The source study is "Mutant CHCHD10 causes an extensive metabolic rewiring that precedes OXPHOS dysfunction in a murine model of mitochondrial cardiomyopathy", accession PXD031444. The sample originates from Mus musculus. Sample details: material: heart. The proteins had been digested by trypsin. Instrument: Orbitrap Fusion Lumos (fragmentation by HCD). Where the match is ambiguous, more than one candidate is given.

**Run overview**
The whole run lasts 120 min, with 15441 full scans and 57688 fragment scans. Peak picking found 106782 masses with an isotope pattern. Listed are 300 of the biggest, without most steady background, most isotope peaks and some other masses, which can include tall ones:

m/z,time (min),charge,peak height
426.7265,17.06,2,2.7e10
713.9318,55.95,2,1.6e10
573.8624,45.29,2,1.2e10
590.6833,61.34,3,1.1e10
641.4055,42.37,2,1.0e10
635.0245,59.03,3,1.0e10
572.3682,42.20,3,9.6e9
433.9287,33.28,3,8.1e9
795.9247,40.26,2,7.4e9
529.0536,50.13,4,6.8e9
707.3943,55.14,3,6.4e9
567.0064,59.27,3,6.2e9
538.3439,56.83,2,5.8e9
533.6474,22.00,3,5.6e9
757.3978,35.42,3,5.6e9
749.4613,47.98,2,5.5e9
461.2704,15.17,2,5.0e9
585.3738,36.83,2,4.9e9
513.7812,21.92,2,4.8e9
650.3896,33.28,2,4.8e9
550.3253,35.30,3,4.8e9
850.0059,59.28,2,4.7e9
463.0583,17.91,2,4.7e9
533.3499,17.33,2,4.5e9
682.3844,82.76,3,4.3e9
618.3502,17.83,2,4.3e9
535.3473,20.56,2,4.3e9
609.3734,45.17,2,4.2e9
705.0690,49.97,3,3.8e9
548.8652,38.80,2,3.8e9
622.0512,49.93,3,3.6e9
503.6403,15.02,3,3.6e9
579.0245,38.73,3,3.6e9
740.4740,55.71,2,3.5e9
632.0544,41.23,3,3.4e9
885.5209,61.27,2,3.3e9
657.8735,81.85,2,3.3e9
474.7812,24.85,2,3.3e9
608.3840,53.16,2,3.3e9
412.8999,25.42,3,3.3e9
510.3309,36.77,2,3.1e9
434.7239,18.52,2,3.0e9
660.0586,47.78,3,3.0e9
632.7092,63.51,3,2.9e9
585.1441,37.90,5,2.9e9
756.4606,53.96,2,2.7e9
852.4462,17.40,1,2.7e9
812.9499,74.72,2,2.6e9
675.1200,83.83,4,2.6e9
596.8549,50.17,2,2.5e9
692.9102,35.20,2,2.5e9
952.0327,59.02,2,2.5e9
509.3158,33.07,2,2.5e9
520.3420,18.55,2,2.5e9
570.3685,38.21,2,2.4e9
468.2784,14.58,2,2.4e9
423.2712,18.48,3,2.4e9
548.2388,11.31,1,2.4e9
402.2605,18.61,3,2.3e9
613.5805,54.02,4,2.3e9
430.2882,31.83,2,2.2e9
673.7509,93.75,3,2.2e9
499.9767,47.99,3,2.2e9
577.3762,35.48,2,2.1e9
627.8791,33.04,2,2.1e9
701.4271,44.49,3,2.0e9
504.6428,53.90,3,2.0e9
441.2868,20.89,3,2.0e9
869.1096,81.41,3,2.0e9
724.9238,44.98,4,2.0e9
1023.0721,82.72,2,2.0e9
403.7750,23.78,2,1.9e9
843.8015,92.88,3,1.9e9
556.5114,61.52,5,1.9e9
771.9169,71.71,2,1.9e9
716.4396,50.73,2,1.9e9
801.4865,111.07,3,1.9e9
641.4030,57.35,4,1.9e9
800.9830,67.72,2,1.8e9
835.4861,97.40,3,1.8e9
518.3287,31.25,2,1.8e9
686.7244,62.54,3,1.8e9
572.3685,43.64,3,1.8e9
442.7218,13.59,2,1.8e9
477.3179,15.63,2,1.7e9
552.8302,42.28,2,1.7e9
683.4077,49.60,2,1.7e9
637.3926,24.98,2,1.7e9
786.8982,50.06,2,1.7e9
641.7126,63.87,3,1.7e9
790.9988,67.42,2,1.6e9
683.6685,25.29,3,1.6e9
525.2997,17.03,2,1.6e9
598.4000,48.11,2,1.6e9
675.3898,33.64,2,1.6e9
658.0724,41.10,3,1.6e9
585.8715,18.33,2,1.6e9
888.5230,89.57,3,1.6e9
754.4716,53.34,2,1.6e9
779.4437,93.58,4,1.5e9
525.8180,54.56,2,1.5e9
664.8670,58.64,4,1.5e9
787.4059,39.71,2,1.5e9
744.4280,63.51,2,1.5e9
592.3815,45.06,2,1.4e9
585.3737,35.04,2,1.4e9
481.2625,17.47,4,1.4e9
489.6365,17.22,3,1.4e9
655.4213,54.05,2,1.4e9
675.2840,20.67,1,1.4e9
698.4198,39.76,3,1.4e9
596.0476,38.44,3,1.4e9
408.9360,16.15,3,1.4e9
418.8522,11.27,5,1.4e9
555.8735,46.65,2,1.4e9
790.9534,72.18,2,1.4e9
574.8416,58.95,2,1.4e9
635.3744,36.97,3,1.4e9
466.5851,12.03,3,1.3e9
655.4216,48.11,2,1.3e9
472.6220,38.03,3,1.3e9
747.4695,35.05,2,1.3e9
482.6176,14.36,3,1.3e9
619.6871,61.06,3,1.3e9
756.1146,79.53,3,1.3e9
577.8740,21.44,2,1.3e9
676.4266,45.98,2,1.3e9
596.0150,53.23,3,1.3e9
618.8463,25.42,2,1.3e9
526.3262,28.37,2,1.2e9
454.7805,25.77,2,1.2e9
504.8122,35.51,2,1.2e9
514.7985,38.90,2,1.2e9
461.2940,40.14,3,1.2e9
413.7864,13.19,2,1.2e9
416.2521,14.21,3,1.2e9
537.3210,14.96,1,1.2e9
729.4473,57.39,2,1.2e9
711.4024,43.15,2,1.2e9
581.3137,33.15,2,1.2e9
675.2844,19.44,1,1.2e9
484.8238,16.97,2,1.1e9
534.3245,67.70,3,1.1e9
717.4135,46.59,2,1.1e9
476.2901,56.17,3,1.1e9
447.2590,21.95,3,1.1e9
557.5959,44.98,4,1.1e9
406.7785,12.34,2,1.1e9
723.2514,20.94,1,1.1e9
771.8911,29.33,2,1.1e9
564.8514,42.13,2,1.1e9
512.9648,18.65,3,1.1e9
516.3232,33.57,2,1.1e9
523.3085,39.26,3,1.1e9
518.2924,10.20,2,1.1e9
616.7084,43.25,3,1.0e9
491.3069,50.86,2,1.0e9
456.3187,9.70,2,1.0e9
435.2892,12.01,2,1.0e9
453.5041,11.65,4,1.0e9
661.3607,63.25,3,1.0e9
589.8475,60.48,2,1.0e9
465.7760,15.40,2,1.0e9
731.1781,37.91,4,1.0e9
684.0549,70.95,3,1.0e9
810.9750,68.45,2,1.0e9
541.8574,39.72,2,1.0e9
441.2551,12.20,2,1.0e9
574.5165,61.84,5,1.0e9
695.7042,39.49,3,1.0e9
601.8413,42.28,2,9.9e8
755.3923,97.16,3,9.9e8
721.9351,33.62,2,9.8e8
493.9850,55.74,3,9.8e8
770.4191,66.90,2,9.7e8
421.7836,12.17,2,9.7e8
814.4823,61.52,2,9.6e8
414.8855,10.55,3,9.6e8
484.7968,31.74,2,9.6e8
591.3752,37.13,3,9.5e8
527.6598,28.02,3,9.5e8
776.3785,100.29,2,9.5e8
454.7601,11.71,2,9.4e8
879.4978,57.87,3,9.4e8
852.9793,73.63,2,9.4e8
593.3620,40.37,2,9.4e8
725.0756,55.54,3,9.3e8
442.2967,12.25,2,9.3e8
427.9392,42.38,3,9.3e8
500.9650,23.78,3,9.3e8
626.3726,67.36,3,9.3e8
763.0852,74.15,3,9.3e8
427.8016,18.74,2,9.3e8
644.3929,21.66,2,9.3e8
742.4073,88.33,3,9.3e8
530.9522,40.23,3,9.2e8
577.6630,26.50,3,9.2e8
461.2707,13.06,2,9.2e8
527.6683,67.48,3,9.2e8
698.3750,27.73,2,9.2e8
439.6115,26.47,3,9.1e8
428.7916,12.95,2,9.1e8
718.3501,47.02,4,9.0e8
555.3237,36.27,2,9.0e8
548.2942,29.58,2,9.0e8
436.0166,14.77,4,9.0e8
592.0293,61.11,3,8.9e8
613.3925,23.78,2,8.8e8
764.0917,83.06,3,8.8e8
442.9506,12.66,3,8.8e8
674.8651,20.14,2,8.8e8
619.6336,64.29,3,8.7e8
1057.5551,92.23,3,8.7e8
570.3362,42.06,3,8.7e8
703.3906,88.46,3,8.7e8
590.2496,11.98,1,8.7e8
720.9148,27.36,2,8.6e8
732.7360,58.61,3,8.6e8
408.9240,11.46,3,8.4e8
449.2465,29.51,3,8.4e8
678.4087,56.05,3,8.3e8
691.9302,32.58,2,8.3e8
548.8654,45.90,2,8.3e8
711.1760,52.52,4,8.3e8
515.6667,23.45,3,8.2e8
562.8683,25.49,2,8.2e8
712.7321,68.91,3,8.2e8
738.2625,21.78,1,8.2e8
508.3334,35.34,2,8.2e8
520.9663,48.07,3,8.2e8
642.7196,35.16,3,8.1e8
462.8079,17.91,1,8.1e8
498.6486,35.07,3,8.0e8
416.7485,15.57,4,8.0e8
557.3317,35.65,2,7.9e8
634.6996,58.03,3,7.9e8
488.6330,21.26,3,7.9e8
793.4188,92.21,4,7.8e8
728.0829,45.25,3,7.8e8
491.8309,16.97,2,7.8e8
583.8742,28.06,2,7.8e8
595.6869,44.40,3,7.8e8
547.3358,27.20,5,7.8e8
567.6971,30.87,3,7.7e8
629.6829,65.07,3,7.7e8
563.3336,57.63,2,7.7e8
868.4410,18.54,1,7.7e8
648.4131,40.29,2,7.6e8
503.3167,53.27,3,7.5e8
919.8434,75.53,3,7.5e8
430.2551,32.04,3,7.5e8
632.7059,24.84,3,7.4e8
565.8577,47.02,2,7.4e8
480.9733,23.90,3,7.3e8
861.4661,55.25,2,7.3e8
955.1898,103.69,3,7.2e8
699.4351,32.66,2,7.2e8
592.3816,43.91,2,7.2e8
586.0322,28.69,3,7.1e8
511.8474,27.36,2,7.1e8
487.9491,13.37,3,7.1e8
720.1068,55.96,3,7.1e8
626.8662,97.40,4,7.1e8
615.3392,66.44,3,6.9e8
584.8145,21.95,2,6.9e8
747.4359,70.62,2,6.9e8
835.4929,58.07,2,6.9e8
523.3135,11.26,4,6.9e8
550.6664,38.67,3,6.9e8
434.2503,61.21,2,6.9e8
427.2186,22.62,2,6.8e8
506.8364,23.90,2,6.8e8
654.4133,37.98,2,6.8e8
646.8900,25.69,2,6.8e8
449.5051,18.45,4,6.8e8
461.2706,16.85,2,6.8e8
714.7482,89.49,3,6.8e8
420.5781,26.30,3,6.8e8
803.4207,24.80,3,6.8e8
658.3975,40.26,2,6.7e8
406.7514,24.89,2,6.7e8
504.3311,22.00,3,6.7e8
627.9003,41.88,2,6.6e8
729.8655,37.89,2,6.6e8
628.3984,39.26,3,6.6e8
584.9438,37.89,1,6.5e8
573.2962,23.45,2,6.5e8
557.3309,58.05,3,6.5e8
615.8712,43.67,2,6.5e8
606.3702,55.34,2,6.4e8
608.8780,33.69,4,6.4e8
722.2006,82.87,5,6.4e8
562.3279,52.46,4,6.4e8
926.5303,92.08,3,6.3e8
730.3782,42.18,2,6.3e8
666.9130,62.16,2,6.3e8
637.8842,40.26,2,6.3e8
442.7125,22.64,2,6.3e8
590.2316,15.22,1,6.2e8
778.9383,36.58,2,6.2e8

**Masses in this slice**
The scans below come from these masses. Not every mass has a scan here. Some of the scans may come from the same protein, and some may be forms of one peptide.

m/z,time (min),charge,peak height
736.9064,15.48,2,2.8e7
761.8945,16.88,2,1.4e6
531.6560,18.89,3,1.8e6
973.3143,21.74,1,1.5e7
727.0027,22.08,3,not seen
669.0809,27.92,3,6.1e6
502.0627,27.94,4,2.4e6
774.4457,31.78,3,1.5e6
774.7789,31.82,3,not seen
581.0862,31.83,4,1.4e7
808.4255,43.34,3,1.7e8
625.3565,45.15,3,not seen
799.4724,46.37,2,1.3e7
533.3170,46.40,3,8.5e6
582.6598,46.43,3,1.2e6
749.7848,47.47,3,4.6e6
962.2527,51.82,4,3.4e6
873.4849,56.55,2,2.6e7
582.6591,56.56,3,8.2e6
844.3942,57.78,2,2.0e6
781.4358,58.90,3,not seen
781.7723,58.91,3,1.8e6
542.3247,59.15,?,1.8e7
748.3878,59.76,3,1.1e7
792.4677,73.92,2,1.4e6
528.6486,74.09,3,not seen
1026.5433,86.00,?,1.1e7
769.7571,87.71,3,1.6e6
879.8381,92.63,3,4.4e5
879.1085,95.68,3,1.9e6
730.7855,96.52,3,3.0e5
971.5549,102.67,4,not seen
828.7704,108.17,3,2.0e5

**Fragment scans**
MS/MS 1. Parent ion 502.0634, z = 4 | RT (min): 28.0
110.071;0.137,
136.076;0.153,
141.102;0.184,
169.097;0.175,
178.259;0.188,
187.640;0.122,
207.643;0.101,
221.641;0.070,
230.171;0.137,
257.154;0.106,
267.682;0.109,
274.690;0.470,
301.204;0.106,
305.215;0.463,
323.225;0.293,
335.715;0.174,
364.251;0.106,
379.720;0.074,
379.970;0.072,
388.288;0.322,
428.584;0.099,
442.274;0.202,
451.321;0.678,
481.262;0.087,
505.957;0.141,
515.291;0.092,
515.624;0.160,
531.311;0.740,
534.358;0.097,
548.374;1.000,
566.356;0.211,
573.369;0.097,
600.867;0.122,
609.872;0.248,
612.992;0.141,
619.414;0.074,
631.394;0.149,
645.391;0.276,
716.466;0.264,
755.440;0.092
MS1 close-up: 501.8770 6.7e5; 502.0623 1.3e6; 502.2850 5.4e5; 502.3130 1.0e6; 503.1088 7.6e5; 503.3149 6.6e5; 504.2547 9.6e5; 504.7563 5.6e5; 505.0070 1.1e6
Candidate: (tmtpro)-PEPAK(tmtpro)SAPAPK(tmtpro)
Match probability: 0.99
From: Histone H2B type 1-C/E/G (H2bc4, Q6ZWY9) (or a close relative)
Peak assignments:
- 451.321: y1 +K(tmtpro)
- 548.374: y2 +P
- 274.690: y2^2
- 619.414: y3 +A
- 716.466: y4 +P
- 531.311: b2 +(tmtpro)-PE
- 566.356: b5^2 +PAK(tmtpro)
- 609.872: b6^2 +S
- 645.391: b7^2 +A
- 600.867: b6-18^2
- 141.102: int PA-28
- 169.097: int PA
- 305.215: intact tag

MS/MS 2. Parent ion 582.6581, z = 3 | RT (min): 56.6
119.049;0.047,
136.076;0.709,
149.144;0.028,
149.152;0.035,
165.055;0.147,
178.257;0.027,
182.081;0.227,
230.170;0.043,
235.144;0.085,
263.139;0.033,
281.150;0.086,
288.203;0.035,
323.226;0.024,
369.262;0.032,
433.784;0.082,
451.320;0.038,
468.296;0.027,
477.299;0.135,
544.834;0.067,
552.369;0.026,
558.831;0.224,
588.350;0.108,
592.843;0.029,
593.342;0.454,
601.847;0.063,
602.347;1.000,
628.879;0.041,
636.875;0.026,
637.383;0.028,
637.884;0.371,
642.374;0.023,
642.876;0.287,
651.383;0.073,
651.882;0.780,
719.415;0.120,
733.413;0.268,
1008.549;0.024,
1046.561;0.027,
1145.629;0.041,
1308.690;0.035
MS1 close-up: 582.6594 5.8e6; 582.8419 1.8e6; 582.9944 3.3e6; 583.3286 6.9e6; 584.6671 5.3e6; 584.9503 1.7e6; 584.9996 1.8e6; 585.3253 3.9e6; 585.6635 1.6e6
Candidate: (tmtpro)-K(tmtpro)ESYSVYVY
Match probability: 0.99
From: Histone H2B type 1-C/E/G (H2bc4, Q6ZWY9) (or a close relative)
Peak assignments:
- 182.081: y1 +Y
- 281.150: y2 +V
- 369.262: b1^2 +(tmtpro)-K(tmtpro)
- 433.784: b2^2 +E
- 477.299: b3^2 +S
- 558.831: b4^2 +Y
- 602.347: b5^2 +S
- 651.882: b6^2 +V
- 733.413: b7^2 +Y
- 263.139: y2-18
- 468.296: b3-18^2
- 593.342: b5-18^2
- 642.876: b6-18^2
- 136.076: imm(Y)

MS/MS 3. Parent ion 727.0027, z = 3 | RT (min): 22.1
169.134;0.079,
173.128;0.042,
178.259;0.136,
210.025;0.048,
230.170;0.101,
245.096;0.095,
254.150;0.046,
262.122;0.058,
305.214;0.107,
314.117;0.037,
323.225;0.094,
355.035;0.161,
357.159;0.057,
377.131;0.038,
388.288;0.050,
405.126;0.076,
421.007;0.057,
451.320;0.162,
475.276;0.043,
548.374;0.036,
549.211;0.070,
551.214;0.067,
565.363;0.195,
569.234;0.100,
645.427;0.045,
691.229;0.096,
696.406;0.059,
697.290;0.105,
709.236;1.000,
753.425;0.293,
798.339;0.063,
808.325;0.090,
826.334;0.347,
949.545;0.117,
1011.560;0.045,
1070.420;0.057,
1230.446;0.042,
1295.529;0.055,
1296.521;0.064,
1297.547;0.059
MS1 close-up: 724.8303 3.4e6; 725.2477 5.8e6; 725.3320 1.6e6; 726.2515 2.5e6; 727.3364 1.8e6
Candidate: HSQTDQEPM(ox)C(cam)PVGMNK(tmtpro)
Match probability: 0.85
Other candidates: HSQTDQEP(ox)MC(cam)PVGMNK(tmtpro) 0.15
The fragments leave the site open.
From: Collagen alpha-2(IV) chain (Col4a2, P08122)
Peak assignments (top candidate):
- 451.320: y1 +K(tmtpro)
- 565.363: y2 +N
- 696.406: y3 +M
- 753.425: y4 +G
- 949.545: y6 +PV
- 475.276: y6^2
- 569.234: b5
- 697.290: b6 +Q
- 826.334: b7 +E
- 1070.420: b9 +PM(ox)
- 1230.446: b10 +C(cam)
- 808.325: b7-18
- 798.339: a7
- 254.150: int PVG
- 357.159: int C(cam)PV
- 405.126: int PM(ox)C(cam)
- 305.214: intact tag

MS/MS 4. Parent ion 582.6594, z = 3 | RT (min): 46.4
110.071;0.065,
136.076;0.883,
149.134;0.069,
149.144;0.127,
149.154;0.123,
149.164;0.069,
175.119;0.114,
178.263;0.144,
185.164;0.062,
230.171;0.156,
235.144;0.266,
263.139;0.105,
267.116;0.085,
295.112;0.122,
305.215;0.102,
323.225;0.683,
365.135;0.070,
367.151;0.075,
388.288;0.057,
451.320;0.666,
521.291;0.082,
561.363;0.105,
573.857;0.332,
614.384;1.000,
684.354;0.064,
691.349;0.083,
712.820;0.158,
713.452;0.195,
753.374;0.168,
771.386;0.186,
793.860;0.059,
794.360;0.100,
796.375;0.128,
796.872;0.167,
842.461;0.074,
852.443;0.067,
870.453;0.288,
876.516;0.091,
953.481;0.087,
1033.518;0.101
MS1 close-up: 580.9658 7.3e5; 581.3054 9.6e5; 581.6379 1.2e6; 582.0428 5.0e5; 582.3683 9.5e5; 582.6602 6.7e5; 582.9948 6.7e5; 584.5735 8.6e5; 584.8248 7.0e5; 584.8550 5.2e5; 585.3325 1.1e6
Candidate: (tmtpro)-ESYSVYVYK(tmtpro)
Match probability: 0.99
From: Histone H2B type 1-C/E/G (H2bc4, Q6ZWY9) (or a close relative)
Peak assignments:
- 451.320: y1 +K(tmtpro)
- 614.384: y2 +Y
- 713.452: y3 +V
- 876.516: y4 +Y
- 521.291: b2 +(tmtpro)-ES
- 684.354: b3 +Y
- 771.386: b4 +S
- 870.453: b5 +V
- 1033.518: b6 +Y
- 753.374: b4-18
- 852.443: b5-18
- 842.461: a5
- 235.144: int VY-28
- 263.139: int VY
- 136.076: imm(Y)
- 305.215: intact tag

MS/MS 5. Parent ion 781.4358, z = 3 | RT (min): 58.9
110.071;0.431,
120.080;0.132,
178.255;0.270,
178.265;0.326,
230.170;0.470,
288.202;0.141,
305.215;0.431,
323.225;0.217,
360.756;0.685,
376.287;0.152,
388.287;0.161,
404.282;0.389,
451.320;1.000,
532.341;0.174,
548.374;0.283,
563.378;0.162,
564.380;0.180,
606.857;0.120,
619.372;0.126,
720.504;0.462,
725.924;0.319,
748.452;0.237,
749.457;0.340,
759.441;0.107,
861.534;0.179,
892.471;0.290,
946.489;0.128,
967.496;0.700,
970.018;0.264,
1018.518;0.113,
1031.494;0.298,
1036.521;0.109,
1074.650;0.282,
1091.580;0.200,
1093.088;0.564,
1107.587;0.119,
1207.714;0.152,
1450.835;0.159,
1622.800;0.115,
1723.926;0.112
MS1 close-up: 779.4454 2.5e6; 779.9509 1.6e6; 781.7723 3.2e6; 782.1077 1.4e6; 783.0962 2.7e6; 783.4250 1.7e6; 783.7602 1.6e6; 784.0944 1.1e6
Candidate: (tmtpro)-VGASASDGSVC(cam)VLDLRK(tmtpro)
Match probability: 0.99
From: F-box-like/WD repeat-containing protein TBL1X (Tbl1x, Q9QXE7) (or a close relative)
Peak assignments:
- 451.320: y1 +K(tmtpro)
- 720.504: y3 +LR
- 360.756: y3^2
- 1207.714: y7
- 1450.835: y10 +GSV
- 725.924: y10^2
- 1723.926: y13 +ASD
- 970.018: y16^2 +GAS
- 404.282: b1 +(tmtpro)-V
- 532.341: b3 +GA
- 619.372: b4 +S
- 892.471: b7 +ASD
- 1036.521: b9 +GS
- 1622.800: b14
- 946.489: b16^2 +LR
- 1018.518: b9-18
- 376.287: a1
- 305.215: intact tag

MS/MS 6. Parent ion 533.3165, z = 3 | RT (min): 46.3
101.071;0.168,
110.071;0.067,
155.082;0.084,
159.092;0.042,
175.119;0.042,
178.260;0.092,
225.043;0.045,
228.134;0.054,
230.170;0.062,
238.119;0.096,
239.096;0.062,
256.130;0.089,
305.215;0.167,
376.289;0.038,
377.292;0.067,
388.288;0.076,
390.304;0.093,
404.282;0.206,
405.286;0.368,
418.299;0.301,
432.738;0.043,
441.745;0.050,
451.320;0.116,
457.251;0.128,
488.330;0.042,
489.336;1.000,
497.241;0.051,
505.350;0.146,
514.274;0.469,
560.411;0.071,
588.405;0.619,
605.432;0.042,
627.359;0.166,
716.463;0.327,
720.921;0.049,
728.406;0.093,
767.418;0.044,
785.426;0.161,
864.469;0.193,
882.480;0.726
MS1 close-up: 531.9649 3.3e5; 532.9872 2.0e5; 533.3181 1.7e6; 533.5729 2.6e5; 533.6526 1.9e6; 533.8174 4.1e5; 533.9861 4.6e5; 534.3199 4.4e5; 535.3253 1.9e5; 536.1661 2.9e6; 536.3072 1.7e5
Candidate: (tmtpro)-IAVQPGTLGPQGR
Match probability: 0.99
From: Collagen alpha-2(IV) chain (Col4a2, P08122)
Peak assignments:
- 175.119: y1 +R
- 457.251: y4 +PQG
- 514.274: y5 +G
- 627.359: y6 +L
- 728.406: y7 +T
- 785.426: y8 +G
- 882.480: y9 +P
- 441.745: y9^2
- 418.299: b1 +(tmtpro)-I
- 489.336: b2 +A
- 588.405: b3 +V
- 716.463: b4 +Q
- 767.418: y8-18
- 864.469: y9-18
- 432.738: y9-18^2
- 390.304: a1
- 560.411: a3
- 155.082: int PG
- 228.134: int VQ
- 238.119: int PGT-18
- 256.130: int PGT
- 101.071: imm(Q)
- 305.215: intact tag

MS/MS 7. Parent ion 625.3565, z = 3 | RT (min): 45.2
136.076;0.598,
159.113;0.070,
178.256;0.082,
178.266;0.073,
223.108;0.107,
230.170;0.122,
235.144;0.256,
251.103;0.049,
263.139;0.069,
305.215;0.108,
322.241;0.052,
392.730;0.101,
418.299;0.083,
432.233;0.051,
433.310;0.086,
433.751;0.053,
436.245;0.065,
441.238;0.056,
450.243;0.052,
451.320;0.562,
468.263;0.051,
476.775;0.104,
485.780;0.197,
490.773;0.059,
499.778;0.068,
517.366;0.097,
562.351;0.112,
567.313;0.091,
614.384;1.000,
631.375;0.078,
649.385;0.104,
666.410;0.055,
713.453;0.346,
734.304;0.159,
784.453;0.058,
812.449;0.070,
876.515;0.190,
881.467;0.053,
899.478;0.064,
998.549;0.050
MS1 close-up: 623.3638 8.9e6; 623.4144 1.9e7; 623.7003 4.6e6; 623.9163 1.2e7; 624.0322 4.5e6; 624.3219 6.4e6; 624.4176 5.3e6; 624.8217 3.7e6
Compared with scan 4, this peptide measures about 128.09 Da heavier. The peaks in common include that scan's y1, y2, y3 and y4. Moved by the same mass: scan 4's b2 to 649.385 (b3 here), b3 to 812.449 (b4 here), b4 to 899.478 (b5 here), b5 to 998.549 (b6 here).
Candidate: K(tmtpro)ESYSVYVYK(tmtpro)
Match probability: 0.55
Other candidates: (tmtpro)-KESYSVYVYK(tmtpro) 0.45
The fragments leave the site open.
From: Histone H2B type 1-C/E/G (H2bc4, Q6ZWY9) (or a close relative)
Peak assignments (top candidate):
- 451.320: y1 +K(tmtpro)
- 614.384: y2 +Y
- 713.453: y3 +V
- 876.515: y4 +Y
- 562.351: b2 +K(tmtpro)E
- 649.385: b3 +S
- 812.449: b4 +Y
- 899.478: b5 +S
- 450.243: b5^2
- 998.549: b6 +V
- 499.778: b6^2
- 433.310: y1-18
- 631.375: b3-18
- 881.467: b5-18
- 441.238: b5-18^2
- 490.773: b6-18^2
- 784.453: a4
- 223.108: int SY-28
- 235.144: int VY-28
- 251.103: int SY
- 263.139: int VY
- 136.076: imm(Y)
- 305.215: intact tag

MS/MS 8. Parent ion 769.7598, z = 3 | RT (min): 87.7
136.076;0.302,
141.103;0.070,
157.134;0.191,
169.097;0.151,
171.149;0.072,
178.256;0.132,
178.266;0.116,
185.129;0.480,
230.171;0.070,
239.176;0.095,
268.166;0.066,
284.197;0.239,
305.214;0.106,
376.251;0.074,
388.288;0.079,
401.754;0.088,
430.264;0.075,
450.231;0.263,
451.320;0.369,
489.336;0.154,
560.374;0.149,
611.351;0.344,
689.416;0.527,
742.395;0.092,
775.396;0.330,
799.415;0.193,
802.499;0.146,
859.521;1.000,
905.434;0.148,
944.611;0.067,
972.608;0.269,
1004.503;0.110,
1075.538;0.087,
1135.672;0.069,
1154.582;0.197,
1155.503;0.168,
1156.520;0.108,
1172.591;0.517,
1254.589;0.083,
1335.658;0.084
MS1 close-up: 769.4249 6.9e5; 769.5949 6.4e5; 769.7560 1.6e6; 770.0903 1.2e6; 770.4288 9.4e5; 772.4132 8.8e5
Candidate: (tmtpro)-LAAEGIYINMNAYQK(tmtpro)
Match probability: 0.70
Other candidates: (tmtpro)-LAAEIGYINMNAYQK(tmtpro) 0.10; something unlisted 0.20
The order of two neighbouring residues is in doubt.
From: Cation channel sperm-associated protein subunit gamma 1 (Catsperg1, E9Q355) (or a close relative), if the peptide is right
Peak assignments (top candidate):
- 451.320: y1 +K(tmtpro)
- 489.336: b2 +(tmtpro)-LA
- 560.374: b3 +A
- 689.416: b4 +E
- 859.521: b6 +GI
- 1135.672: b8 +YI
- 136.076: imm(Y)
- 305.214: intact tag

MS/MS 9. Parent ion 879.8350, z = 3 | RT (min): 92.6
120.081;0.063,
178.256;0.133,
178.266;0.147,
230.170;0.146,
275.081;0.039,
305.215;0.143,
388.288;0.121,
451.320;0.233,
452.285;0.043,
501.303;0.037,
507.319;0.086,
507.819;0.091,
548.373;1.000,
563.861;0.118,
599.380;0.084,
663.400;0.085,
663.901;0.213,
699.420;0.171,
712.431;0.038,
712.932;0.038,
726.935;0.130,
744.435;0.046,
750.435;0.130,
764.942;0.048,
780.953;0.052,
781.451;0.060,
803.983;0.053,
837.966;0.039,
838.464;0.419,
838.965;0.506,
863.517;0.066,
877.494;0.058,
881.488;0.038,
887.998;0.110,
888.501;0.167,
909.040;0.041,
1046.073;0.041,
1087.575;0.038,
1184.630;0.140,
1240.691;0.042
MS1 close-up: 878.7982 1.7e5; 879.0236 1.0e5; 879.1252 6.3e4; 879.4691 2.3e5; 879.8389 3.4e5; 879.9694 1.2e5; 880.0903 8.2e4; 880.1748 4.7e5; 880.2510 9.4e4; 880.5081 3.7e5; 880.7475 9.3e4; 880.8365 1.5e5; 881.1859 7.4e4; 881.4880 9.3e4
Candidate: (tmtpro)-FK(tmtpro)EIAEAYDVLSDPK(tmtpro)
Match probability: 0.99
From: DnaJ homolog subfamily B member 5 (Dnajb5, O89114)
Peak assignments:
- 451.320: y1 +K(tmtpro)
- 548.373: y2 +P
- 663.400: y3 +D
- 750.435: y4 +S
- 863.517: y5 +L
- 452.285: b1 +(tmtpro)-F
- 507.319: b3^2 +K(tmtpro)E
- 563.861: b4^2 +I
- 599.380: b5^2 +A
- 663.901: b6^2 +E
- 699.420: b7^2 +A
- 780.953: b8^2 +Y
- 838.464: b9^2 +D
- 887.998: b10^2 +V
- 120.081: imm(F)
- 305.215: intact tag
- 507.819: b3^2 iso1
- 781.451: b8^2 iso1
- 838.965: b9^2 iso1
- 888.501: b10^2 iso1

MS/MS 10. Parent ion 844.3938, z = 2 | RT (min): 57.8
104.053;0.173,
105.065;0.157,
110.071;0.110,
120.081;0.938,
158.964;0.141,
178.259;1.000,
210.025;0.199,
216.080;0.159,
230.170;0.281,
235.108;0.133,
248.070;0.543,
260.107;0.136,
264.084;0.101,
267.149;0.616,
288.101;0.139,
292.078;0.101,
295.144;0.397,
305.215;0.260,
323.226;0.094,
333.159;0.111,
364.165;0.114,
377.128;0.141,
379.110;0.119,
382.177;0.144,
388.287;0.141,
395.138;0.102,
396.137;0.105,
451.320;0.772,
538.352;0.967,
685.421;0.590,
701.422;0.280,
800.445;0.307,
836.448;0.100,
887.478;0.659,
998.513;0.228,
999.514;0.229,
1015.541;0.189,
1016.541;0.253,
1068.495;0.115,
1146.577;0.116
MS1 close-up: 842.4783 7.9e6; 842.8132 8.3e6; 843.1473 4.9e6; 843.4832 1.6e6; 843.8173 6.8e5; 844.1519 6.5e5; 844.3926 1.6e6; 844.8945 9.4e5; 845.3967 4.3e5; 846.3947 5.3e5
Candidate: FFSC(cam)MQSDFSK(tmtpro)
Match probability: 0.99
From: NAD-dependent protein deacetylase sirtuin-2 (Sirt2, Q8VDQ8)
Peak assignments:
- 451.320: y1 +K(tmtpro)
- 538.352: y2 +S
- 685.421: y3 +F
- 800.445: y4 +D
- 887.478: y5 +S
- 1015.541: y6 +Q
- 1146.577: y7 +M
- 295.144: b2 +FF
- 382.177: b3 +S
- 998.513: y6-17
- 364.165: b3-18
- 267.149: a2
- 235.108: int FS
- 248.070: int SC(cam)
- 260.107: int MQ
- 264.084: int C(cam)M-28
- 292.078: int C(cam)M
- 377.128: int FSC(cam)-18
- 379.110: int SC(cam)M
- 395.138: int FSC(cam)
- 104.053: imm(M)
- 120.081: imm(F)
- 305.215: intact tag
- 999.514: y6-17 iso1

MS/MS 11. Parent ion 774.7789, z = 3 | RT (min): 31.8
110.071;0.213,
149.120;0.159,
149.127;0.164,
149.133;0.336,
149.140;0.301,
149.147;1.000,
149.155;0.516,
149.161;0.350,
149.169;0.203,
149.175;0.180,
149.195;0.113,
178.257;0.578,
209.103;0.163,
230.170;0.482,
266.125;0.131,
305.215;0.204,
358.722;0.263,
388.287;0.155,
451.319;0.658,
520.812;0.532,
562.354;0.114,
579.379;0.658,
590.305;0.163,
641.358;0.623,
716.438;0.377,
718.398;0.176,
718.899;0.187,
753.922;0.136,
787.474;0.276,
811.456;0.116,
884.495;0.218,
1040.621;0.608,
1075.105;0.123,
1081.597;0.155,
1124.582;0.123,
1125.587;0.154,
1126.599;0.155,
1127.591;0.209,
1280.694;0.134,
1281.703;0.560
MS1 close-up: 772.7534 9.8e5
Candidate: (tmtpro)-K(tmtpro)WEGGDPGVAHQK(tmtpro) via the M+1 peak
Match probability: 0.99
From: Heat shock 70 kDa protein 12B (Hspa12b, Q9CZJ2)
Peak assignments:
- 451.319: y1 +K(tmtpro)
- 579.379: y2 +Q
- 716.438: y3 +H
- 358.722: y3^2
- 787.474: y4 +A
- 1040.621: y7 +PGV
- 520.812: y7^2
- 1281.703: b6
- 641.358: b6^2
- 718.398: b8^2 +PG
- 562.354: y2-17
- 209.103: int AH
- 266.125: int HQ
- 590.305: int PGVAHQ
- 110.071: imm(H)
- 305.215: intact tag
- 718.899: b8^2 iso1

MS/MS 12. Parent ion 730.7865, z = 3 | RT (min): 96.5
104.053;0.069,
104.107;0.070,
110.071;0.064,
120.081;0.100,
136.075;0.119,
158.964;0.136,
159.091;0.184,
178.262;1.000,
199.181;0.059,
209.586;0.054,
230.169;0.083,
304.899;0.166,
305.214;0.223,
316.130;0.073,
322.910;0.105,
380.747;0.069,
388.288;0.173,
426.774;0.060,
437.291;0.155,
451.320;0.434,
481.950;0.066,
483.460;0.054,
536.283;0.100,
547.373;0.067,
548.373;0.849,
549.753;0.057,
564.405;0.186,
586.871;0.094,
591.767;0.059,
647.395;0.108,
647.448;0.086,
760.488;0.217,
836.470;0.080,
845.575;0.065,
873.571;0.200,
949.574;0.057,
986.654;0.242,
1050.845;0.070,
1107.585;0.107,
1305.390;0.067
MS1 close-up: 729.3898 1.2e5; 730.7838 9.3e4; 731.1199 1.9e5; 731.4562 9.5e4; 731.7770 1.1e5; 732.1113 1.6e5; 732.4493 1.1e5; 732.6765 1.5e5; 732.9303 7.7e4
Candidate: K(tmtpro)VDLIIWEIEVPK(tmtpro)
Match probability: 0.65
Other candidates: (tmtpro)-KVDLIIWEIEVPK(tmtpro) 0.30
The fragments leave the site open.
From: A-kinase anchor protein 1, mitochondrial (Akap1, O08715)
Peak assignments (top candidate):
- 451.320: y1 +K(tmtpro)
- 548.373: y2 +P
- 647.448: y3 +V
- 760.488: b4
- 380.747: b4^2
- 873.571: b5 +I
- 437.291: b5^2
- 986.654: b6 +I
- 586.871: b7^2 +W
- 845.575: a5
- 316.130: int WE
- 159.091: imm(W)
- 305.214: intact tag

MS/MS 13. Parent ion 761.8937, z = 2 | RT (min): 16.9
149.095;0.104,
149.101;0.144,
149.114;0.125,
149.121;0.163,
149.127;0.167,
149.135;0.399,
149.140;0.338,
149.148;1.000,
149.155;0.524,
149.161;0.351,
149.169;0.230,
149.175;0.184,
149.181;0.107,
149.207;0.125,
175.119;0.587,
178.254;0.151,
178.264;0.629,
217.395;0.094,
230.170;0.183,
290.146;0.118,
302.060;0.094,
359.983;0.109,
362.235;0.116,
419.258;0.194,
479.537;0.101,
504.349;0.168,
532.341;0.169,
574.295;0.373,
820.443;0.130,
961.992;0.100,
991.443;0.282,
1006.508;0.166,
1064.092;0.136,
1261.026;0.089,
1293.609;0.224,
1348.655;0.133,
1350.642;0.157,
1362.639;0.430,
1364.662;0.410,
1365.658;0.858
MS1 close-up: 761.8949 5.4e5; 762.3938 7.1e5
Candidate: (tmtpro)-GGISSGGEGVQDR
Match probability: 0.99
From: A-kinase anchor protein 8 (Akap8, Q9DBR0)
Peak assignments:
- 175.119: y1 +R
- 290.146: y2 +D
- 574.295: y5 +GVQ
- 991.443: y10
- 362.235: b1 +(tmtpro)-G
- 419.258: b2 +G
- 532.341: b3 +I
- 820.443: b7
- 1006.508: b9 +EG
- 1348.655: b12 +VQD
- 504.349: a3

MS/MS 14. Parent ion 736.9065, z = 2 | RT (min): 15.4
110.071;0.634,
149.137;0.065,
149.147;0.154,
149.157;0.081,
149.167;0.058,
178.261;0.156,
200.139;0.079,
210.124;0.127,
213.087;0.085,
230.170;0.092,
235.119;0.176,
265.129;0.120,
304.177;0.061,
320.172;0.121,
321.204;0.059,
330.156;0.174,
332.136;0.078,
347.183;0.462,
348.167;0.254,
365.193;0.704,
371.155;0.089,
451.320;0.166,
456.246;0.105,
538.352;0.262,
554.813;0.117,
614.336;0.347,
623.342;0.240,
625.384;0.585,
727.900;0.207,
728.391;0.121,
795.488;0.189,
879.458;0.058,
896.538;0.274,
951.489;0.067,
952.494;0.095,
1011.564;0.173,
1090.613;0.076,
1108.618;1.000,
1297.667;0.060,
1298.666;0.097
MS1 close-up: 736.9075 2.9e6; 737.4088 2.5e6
Candidate: QVHPDTGISSK(tmtpro)
Match probability: 0.99
From: Histone H2B type 1-C/E/G (H2bc4, Q6ZWY9) (or a close relative)
Peak assignments:
- 451.320: y1 +K(tmtpro)
- 538.352: y2 +S
- 625.384: y3 +S
- 795.488: y5 +GI
- 896.538: y6 +T
- 1011.564: y7 +D
- 1108.618: y8 +P
- 554.813: y8^2
- 623.342: y9^2 +H
- 365.193: b3 +QVH
- 1090.613: y8-18
- 614.336: y9-18^2
- 210.124: b2-18
- 347.183: b3-18
- 348.167: b3-17
- 200.139: a2
- 727.900: p-18^2
- 728.391: p-17^2
- 213.087: int PD
- 235.119: int HP
- 371.155: int PDTG
- 110.071: imm(H)

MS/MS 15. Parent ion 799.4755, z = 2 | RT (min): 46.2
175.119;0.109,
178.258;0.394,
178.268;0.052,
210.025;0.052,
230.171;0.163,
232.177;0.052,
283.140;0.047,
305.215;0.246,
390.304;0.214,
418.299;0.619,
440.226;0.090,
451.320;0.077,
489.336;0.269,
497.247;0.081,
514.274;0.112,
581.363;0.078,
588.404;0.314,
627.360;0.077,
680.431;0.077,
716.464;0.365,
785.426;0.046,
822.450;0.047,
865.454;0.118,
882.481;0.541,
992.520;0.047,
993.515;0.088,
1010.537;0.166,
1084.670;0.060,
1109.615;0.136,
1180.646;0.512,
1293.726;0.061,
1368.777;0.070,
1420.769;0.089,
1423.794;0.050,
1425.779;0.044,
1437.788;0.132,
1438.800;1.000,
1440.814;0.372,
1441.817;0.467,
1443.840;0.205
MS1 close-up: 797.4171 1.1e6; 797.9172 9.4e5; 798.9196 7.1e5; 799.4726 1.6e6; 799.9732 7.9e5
Same neutral mass as scan 6, in a different charge state and at about the same time. Shared peaks include that scan's b2, b3, b4, y1, y5, y6, y8 and y9.
Candidate: (tmtpro)-IAVQPGTLGPQGR
Match probability: 0.99
From: Collagen alpha-2(IV) chain (Col4a2, P08122)
Peak assignments:
- 175.119: y1 +R
- 514.274: y5
- 627.360: y6 +L
- 785.426: y8 +GT
- 882.481: y9 +P
- 1010.537: y10 +Q
- 1109.615: y11 +V
- 1180.646: y12 +A
- 418.299: b1 +(tmtpro)-I
- 489.336: b2 +A
- 588.404: b3 +V
- 716.464: b4 +Q
- 1084.670: b8
- 440.226: y4-17
- 497.247: y5-17
- 865.454: y9-17
- 992.520: y10-18
- 993.515: y10-17
- 390.304: a1
- 283.140: int QPG
- 305.215: intact tag

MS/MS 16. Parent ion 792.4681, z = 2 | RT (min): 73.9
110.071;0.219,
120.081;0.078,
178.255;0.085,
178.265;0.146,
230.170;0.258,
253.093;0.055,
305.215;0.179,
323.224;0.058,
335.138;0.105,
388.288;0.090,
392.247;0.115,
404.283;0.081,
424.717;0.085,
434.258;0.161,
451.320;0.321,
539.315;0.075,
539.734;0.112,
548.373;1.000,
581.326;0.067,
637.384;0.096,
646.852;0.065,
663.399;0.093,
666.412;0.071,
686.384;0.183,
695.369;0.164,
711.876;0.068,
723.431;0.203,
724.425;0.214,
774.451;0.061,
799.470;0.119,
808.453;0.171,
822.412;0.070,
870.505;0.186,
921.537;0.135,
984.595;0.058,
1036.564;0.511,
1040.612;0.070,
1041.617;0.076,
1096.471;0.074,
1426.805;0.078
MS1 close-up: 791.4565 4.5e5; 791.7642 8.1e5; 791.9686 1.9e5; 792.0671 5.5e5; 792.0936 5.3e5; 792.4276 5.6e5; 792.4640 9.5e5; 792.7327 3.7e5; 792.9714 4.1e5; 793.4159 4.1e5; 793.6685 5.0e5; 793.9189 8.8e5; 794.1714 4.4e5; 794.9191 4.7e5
Candidate: (tmtpro)-EFNLLDPK(tmtpro)
Match probability: 0.90
Other candidates: (tmtpro)-EFNLIDPK(tmtpro) 0.10
The sequence fits with Ile and with Leu.
From: MOB kinase activator 2 (Mob2, Q8VI63) (or a close relative)
Peak assignments (top candidate):
- 451.320: y1 +K(tmtpro)
- 548.373: y2 +P
- 663.399: y3 +D
- 434.258: b1 +(tmtpro)-E
- 581.326: b2 +F
- 695.369: b3 +N
- 808.453: b4 +L
- 921.537: b5 +L
- 1036.564: b6 +D
- 120.081: imm(F)
- 305.215: intact tag
Probably co-isolated: (tmtpro)-SFFIALGHDEEVSGEK(tmtpro) (3+, m/z 791.76): b2 539.315, y3 637.384, b3 686.384, b4 799.470, b5 870.505, b7 1040.612

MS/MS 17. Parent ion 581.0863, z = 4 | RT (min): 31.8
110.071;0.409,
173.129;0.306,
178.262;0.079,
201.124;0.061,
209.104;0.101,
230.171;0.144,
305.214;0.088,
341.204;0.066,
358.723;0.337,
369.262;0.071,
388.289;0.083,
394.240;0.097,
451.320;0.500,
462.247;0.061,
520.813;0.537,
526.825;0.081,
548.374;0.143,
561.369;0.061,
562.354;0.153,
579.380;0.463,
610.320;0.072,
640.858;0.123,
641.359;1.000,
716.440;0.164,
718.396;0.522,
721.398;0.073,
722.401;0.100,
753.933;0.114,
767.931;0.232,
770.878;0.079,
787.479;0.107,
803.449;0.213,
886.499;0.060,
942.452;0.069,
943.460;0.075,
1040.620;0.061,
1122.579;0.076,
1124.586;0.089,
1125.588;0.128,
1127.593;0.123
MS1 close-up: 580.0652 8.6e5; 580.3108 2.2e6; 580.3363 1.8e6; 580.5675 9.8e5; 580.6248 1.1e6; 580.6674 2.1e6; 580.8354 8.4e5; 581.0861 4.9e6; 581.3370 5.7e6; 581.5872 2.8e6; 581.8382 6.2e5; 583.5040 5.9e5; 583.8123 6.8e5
Candidate: (tmtpro)-K(tmtpro)WEGGDPGVAHQK(tmtpro)
Match probability: 0.99
From: Heat shock 70 kDa protein 12B (Hspa12b, Q9CZJ2)
Peak assignments:
- 451.320: y1 +K(tmtpro)
- 579.380: y2 +Q
- 716.440: y3 +H
- 358.723: y3^2
- 787.479: y4 +A
- 394.240: y4^2
- 1040.620: y7 +PGV
- 520.813: y7^2
- 369.262: b1^2 +(tmtpro)-K(tmtpro)
- 526.825: b3^2 +WE
- 641.359: b6^2 +GGD
- 718.396: b8^2 +PG
- 767.931: b9^2 +V
- 803.449: b10^2 +A
- 561.369: y2-18
- 562.354: y2-17
- 209.104: int AH
- 462.247: int PGVAH
- 110.071: imm(H)
- 305.214: intact tag

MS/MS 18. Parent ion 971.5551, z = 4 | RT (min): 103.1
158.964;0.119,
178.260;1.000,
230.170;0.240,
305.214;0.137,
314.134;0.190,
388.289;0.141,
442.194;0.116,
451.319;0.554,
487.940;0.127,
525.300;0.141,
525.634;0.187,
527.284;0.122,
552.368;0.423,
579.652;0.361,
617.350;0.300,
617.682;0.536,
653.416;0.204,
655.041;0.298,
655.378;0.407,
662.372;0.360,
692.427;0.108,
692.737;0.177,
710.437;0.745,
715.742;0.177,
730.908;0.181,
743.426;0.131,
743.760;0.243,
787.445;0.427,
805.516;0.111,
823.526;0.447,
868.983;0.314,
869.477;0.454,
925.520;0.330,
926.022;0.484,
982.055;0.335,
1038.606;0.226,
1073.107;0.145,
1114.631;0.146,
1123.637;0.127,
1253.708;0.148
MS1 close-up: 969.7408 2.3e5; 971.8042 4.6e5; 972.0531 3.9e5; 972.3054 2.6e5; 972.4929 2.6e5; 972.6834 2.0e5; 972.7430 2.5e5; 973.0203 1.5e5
Candidate: (tmtpro)-EIDK(tmtpro)NDHLYILLSTLEPTDAGILGTTK(tmtpro)
Match probability: 0.99
From: Melanoma-associated antigen D1 (Maged2, Q9ER67)
Peak assignments:
- 451.319: y1 +K(tmtpro)
- 552.368: y2 +T
- 653.416: y3 +T
- 710.437: y4 +G
- 823.526: y5 +L
- 662.372: b3 +(tmtpro)-EID
- 730.908: b7^2
- 787.445: b8^2 +L
- 525.300: b8^3
- 868.983: b9^2 +Y
- 579.652: b9^3
- 925.520: b10^2 +I
- 617.350: b10^3
- 982.055: b11^2 +L
- 655.041: b11^3
- 1038.606: b12^2 +L
- 692.737: b12^3
- 1253.708: b16^2
- 692.427: y4-18
- 805.516: y5-18
- 1073.107: b13-18^2
- 1123.637: b14-18^2
- 314.134: int PTD
- 442.194: int PTDAG
- 305.214: intact tag
- 525.634: b8^3 iso1
- 617.682: b10^3 iso1
- 655.378: b11^3 iso1
- 869.477: b9^2 iso1
- 926.022: b10^2 iso1

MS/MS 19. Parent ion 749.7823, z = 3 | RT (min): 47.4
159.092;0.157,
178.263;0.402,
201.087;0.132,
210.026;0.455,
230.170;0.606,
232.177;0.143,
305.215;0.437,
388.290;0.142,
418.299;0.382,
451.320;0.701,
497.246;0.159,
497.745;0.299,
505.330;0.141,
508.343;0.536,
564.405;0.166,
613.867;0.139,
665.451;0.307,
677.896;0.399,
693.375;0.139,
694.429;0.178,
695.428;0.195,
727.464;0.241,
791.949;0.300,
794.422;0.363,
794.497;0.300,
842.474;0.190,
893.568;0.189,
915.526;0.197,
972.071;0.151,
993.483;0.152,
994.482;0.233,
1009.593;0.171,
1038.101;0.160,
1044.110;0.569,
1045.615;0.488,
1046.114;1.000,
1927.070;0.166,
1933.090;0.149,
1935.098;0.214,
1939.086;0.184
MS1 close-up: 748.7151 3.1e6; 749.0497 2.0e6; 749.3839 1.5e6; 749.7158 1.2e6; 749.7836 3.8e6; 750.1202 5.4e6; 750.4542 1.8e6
Candidate: (tmtpro)-LSSSDK(tmtpro)QVETLK(tmtpro)
Match probability: 0.99
From: A-kinase anchor protein 1, mitochondrial (Akap1, O08715)
Peak assignments:
- 451.320: y1 +K(tmtpro)
- 564.405: y2 +L
- 665.451: y3 +T
- 794.497: y4 +E
- 893.568: y5 +V
- 727.464: y7^2 +K(tmtpro)Q
- 915.526: y11^2
- 418.299: b1 +(tmtpro)-L
- 505.330: b2 +S
- 794.422: b5 +SSD
- 613.867: b6^2 +K(tmtpro)
- 677.896: b7^2 +Q
- 791.949: b9^2 +VE
- 842.474: b10^2 +T
- 305.215: intact tag

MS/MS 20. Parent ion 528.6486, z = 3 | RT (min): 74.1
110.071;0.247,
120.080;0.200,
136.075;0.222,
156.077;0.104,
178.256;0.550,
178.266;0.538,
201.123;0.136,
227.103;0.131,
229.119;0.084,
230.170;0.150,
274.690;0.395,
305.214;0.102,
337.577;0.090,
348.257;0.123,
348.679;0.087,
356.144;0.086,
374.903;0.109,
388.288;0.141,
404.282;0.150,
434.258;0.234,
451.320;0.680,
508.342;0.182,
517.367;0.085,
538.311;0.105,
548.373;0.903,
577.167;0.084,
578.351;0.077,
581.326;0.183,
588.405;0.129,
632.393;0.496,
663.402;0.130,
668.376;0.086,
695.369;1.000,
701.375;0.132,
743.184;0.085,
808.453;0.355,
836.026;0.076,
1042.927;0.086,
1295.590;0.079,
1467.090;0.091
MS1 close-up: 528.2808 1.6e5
Same neutral mass as scan 16, at another charge and at about the same time. The peaks in common include scan 16's b1, b2, b3, b4, y1, y2 and y3.
Candidate: (tmtpro)-EFNLLDPK(tmtpro)
Match probability: 0.90
Other candidates: (tmtpro)-EFNLIDPK(tmtpro) 0.10
The sequence fits with Ile and with Leu.
From: MOB kinase activator 2 (Mob2, Q8VI63) (or a close relative)
Peak assignments (top candidate):
- 451.320: y1 +K(tmtpro)
- 548.373: y2 +P
- 274.690: y2^2
- 663.402: y3 +D
- 434.258: b1 +(tmtpro)-E
- 581.326: b2 +F
- 695.369: b3 +N
- 808.453: b4 +L
- 201.123: int LD-28
- 229.119: int LD
- 120.080: imm(F)
- 305.214: intact tag

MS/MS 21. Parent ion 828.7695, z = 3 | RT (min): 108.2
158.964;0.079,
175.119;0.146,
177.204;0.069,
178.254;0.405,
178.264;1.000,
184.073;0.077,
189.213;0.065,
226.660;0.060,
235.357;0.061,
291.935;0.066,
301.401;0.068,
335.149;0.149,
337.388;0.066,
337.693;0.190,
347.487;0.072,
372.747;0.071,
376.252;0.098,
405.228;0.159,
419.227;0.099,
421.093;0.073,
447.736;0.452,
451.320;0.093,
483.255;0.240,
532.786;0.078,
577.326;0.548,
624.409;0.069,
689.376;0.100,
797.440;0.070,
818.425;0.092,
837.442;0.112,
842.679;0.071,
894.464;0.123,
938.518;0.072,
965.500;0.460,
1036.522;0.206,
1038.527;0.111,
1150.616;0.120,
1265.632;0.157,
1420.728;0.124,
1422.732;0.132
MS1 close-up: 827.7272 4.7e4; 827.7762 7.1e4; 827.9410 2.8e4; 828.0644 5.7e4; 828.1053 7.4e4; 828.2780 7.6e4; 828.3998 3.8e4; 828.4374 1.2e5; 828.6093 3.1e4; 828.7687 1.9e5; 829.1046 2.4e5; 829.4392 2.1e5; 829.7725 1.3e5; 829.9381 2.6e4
Candidate: (tmtpro)-ASGGPYGAVGVDLAFEQLLC(cam)R
Match probability: 0.95
From: Heat shock 70 kDa protein 12B (Hspa12b, Q9CZJ2)
Peak assignments:
- 175.119: y1 +R
- 335.149: y2 +C(cam)
- 689.376: y5 +QLL
- 818.425: y6 +E
- 1036.522: y8 +AF
- 1420.728: y12
- 376.252: b1 +(tmtpro)-A
- 577.326: b4 +SGG
- 837.442: b6 +PY
- 894.464: b7 +G
- 965.500: b8 +A

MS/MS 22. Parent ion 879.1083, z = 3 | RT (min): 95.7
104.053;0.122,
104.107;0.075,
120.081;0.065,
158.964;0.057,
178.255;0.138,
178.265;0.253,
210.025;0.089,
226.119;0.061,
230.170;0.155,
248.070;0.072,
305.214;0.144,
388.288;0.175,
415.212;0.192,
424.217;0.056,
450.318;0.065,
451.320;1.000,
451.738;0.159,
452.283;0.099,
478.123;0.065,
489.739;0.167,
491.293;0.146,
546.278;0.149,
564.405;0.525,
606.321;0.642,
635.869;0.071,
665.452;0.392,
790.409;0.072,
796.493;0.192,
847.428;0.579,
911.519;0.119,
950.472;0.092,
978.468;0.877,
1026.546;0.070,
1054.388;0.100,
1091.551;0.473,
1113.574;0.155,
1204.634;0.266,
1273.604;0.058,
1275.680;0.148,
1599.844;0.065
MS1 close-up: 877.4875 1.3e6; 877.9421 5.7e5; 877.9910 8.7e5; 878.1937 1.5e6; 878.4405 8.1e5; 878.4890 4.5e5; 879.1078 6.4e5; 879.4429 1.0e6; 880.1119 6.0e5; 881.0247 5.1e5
Candidate: (tmtpro)-WDPSGMLLASC(cam)SDDMTLK(tmtpro)
Match probability: 0.99
From: F-box-like/WD repeat-containing protein TBL1X (Tbl1x, Q9QXE7)
Peak assignments:
- 451.320: y1 +K(tmtpro)
- 564.405: y2 +L
- 665.452: y3 +T
- 796.493: y4 +M
- 911.519: y5 +D
- 1026.546: y6 +D
- 1113.574: y7 +S
- 1273.604: y8 +C(cam)
- 491.293: b1 +(tmtpro)-W
- 606.321: b2 +D
- 790.409: b4 +PS
- 847.428: b5 +G
- 978.468: b6 +M
- 1091.551: b7 +L
- 1204.634: b8 +L
- 1275.680: b9 +A
- 950.472: a6
- 248.070: int SC(cam)
- 478.123: int C(cam)SDD
- 104.053: imm(M)
- 305.214: intact tag

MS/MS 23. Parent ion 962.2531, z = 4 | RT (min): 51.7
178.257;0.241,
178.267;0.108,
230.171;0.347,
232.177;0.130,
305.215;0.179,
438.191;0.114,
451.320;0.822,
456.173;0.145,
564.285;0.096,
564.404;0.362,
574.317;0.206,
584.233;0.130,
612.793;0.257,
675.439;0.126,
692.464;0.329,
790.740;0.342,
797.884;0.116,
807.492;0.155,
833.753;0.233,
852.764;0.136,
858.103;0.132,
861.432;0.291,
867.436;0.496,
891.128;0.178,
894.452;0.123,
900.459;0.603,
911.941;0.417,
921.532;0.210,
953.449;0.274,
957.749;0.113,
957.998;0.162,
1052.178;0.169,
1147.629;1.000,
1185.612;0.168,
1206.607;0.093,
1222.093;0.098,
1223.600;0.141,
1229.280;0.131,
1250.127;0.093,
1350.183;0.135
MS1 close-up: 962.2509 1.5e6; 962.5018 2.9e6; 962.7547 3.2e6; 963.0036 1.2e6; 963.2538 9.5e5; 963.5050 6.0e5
Candidate: (tmtpro)-GSSNTSDRDLAGELDK(tmtpro)DETVPENDQIK(tmtpro)
Match probability: 0.99
From: A-kinase anchor protein 1, mitochondrial (Akap1, O08715)
Peak assignments:
- 451.320: y1 +K(tmtpro)
- 564.404: y2 +I
- 692.464: y3 +Q
- 807.492: y4 +D
- 921.532: y5 +N
- 1147.629: y7 +PE
- 574.317: y7^2
- 953.449: b7
- 612.793: b9^2 +RD
- 797.884: b13^2
- 911.941: b15^2 +LD
- 1185.612: b17^2 +K(tmtpro)D
- 790.740: b17^3
- 1250.127: b18^2 +E
- 833.753: b18^3
- 867.436: b19^3 +T
- 1350.183: b20^2 +V
- 900.459: b20^3
- 1052.178: b24^3
- 675.439: y3-17
- 957.749: p-18^4
- 957.998: p-17^4
- 456.173: int PEND
- 584.233: int PENDQ
- 305.215: intact tag

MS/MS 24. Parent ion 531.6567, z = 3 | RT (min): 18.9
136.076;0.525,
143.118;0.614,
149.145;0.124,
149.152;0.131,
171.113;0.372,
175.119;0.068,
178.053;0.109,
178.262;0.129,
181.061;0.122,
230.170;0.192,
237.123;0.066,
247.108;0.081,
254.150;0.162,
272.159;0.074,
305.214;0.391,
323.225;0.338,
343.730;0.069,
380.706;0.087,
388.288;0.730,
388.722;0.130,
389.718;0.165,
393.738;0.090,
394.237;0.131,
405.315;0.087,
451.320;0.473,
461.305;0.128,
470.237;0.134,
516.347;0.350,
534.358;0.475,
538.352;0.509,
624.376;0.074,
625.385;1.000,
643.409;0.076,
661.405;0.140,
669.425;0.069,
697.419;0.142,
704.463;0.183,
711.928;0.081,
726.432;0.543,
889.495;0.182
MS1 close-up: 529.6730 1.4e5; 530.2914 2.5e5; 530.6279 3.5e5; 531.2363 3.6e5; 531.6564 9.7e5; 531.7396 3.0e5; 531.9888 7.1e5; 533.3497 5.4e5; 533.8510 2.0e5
Candidate: AVTK(tmtpro)YTSSK(tmtpro)
Match probability: 0.99
From: Histone H2B type 1-C/E/G (H2bc4, Q6ZWY9) (or a close relative)
Peak assignments:
- 451.320: y1 +K(tmtpro)
- 538.352: y2 +S
- 625.385: y3 +S
- 726.432: y4 +T
- 889.495: y5 +Y
- 661.405: y6^2 +K(tmtpro)
- 711.928: y7^2 +T
- 171.113: b2 +AV
- 272.159: b3 +T
- 704.463: b4 +K(tmtpro)
- 254.150: b3-18
- 343.730: b4-18^2
- 143.118: a2
- 516.347: int TK(tmtpro)-18
- 534.358: int TK(tmtpro)
- 697.419: int TK(tmtpro)Y
- 136.076: imm(Y)
- 305.214: intact tag

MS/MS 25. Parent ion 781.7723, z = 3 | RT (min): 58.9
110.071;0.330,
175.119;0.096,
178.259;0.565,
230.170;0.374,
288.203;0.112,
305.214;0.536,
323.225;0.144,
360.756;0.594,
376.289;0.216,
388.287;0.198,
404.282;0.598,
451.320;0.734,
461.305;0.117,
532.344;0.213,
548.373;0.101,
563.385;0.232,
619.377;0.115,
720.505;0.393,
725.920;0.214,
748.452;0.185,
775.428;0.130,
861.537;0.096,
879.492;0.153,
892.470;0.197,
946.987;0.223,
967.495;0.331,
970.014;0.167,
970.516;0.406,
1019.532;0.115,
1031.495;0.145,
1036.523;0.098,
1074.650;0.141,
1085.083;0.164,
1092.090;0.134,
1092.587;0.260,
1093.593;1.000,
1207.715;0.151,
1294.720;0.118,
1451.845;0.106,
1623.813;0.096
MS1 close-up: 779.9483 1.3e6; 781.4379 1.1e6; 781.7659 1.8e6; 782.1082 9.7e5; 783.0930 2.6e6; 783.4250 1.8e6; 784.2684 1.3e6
Candidate: (tmtpro)-VGASASDGSVC(cam)VLDLRK(tmtpro) via the M+1 peak
Match probability: 0.99
From: F-box-like/WD repeat-containing protein TBL1X (Tbl1x, Q9QXE7) (or a close relative)
Peak assignments:
- 451.320: y1 +K(tmtpro)
- 720.505: y3 +LR
- 360.756: y3^2
- 1207.715: y7
- 725.920: y10^2 +GSV
- 970.014: y16^2
- 404.282: b1 +(tmtpro)-V
- 461.305: b2 +G
- 532.344: b3 +A
- 619.377: b4 +S
- 892.470: b7 +ASD
- 1036.523: b9 +GS
- 376.289: a1
- 775.428: p-18^3
- 305.214: intact tag
- 970.516: y16^2 iso1

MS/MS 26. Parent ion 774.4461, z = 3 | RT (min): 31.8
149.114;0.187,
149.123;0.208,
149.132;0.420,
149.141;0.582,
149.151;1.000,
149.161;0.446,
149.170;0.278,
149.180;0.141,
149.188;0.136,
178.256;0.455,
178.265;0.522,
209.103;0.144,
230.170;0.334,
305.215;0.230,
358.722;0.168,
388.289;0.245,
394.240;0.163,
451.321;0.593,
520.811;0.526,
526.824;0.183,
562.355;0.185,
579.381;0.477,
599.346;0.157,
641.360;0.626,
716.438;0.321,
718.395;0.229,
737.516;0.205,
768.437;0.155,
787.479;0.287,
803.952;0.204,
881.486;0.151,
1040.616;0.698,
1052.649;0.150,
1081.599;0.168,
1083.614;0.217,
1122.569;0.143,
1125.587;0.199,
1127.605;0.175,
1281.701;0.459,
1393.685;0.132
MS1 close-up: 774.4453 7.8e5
The same neutral mass as scan 17, at another charge and at about the same time. Shared peaks include that scan's y1, y2, y3, y3^2, y4, y4^2, y7 and y7^2.
Candidate: (tmtpro)-K(tmtpro)WEGGDPGVAHQK(tmtpro)
Match probability: 0.99
From: Heat shock 70 kDa protein 12B (Hspa12b, Q9CZJ2)
Peak assignments:
- 451.321: y1 +K(tmtpro)
- 579.381: y2 +Q
- 716.438: y3 +H
- 358.722: y3^2
- 787.479: y4 +A
- 394.240: y4^2
- 1040.616: y7 +PGV
- 520.811: y7^2
- 737.516: b1 +(tmtpro)-K(tmtpro)
- 1052.649: b3 +WE
- 526.824: b3^2
- 1281.701: b6 +GGD
- 641.360: b6^2
- 718.395: b8^2 +PG
- 562.355: y2-17
- 768.437: p-18^3
- 209.103: int AH
- 305.215: intact tag

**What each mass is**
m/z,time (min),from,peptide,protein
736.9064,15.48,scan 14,QVHPDTGISSK(tmtpro),H2bc4 (or a close relative)
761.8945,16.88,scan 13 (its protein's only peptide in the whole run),(tmtpro)-GGISSGGEGVQDR,Akap8 (rests on one peptide)
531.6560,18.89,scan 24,AVTK(tmtpro)YTSSK(tmtpro),H2bc4 (or a close relative)
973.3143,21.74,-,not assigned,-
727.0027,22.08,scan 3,HSQTDQEPM(ox)C(cam)PVGMNK(tmtpro) (site uncertain),Col4a2
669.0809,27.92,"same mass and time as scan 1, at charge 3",(tmtpro)-PEPAK(tmtpro)SAPAPK(tmtpro),H2bc4 (or a close relative)
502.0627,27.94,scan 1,(tmtpro)-PEPAK(tmtpro)SAPAPK(tmtpro),H2bc4 (or a close relative)
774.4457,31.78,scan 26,(tmtpro)-K(tmtpro)WEGGDPGVAHQK(tmtpro),Hspa12b
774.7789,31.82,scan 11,(tmtpro)-K(tmtpro)WEGGDPGVAHQK(tmtpro) via the M+1 peak,Hspa12b
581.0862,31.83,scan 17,(tmtpro)-K(tmtpro)WEGGDPGVAHQK(tmtpro),Hspa12b
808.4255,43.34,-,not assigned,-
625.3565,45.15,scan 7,K(tmtpro)ESYSVYVYK(tmtpro) (site uncertain),H2bc4 (or a close relative)
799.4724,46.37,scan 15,(tmtpro)-IAVQPGTLGPQGR,Col4a2
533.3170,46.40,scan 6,(tmtpro)-IAVQPGTLGPQGR,Col4a2
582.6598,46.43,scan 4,(tmtpro)-ESYSVYVYK(tmtpro),H2bc4 (or a close relative)
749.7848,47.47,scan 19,(tmtpro)-LSSSDK(tmtpro)QVETLK(tmtpro),Akap1
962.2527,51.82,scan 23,(tmtpro)-GSSNTSDRDLAGELDK(tmtpro)DETVPENDQIK(tmtpro),Akap1
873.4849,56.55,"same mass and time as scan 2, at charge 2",(tmtpro)-K(tmtpro)ESYSVYVY,H2bc4 (or a close relative)
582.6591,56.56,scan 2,(tmtpro)-K(tmtpro)ESYSVYVY,H2bc4 (or a close relative)
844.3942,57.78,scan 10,FFSC(cam)MQSDFSK(tmtpro),Sirt2
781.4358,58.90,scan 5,(tmtpro)-VGASASDGSVC(cam)VLDLRK(tmtpro),Tbl1x (or a close relative)
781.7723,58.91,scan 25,(tmtpro)-VGASASDGSVC(cam)VLDLRK(tmtpro) via the M+1 peak,Tbl1x (or a close relative)
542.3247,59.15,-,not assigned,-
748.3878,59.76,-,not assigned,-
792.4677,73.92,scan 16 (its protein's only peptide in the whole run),(tmtpro)-EFNLLDPK(tmtpro),Mob2 (or a close relative) (rests on one peptide)
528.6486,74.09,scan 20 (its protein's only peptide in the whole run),(tmtpro)-EFNLLDPK(tmtpro),Mob2 (or a close relative) (rests on one peptide)
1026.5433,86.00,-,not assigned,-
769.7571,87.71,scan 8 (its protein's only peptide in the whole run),(tmtpro)-LAAEGIYINMNAYQK(tmtpro) (uncertain),"Catsperg1 (or a close relative), if the peptide is right (rests on one peptide)"
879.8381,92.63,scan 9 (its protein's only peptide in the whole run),(tmtpro)-FK(tmtpro)EIAEAYDVLSDPK(tmtpro),Dnajb5 (rests on one peptide)
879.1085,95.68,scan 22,(tmtpro)-WDPSGMLLASC(cam)SDDMTLK(tmtpro),Tbl1x
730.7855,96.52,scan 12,K(tmtpro)VDLIIWEIEVPK(tmtpro) (site uncertain),Akap1
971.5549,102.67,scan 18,(tmtpro)-EIDK(tmtpro)NDHLYILLSTLEPTDAGILGTTK(tmtpro),Maged2
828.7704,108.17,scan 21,(tmtpro)-ASGGPYGAVGVDLAFEQLLC(cam)R,Hspa12b

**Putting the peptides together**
- Scans 1, 2, 4, 7, 14 and 24: 6 peptides of Histone H2B type 1-C/E/G (H2bc4, Q6ZWY9). These scans cover residues 2-12, 35-44, 48-58 and 118-126 of its 126 residues. Each could also come from a close relative.
- Scans 3, 6 and 15: 2 peptides of Collagen alpha-2(IV) chain (Col4a2, P08122). These scans cover residues 1392-1404 and 1490-1505 of its 1707 residues.
- Scans 5, 22 and 25: 2 peptides of F-box-like/WD repeat-containing protein TBL1X (Tbl1x, Q9QXE7). These scans cover residues 370-387 and 511-527 of its 527 residues. 1 of the peptides could also come from a close relative.
- Scans 11, 17, 21 and 26: 2 peptides of Heat shock 70 kDa protein 12B (Hspa12b, Q9CZJ2). These scans cover residues 90-102 and 346-366 of its 685 residues.
- Scans 12, 19 and 23: 3 peptides of A-kinase anchor protein 1, mitochondrial (Akap1, O08715). These scans cover residues 33-44, 281-307 and 558-570 of its 857 residues.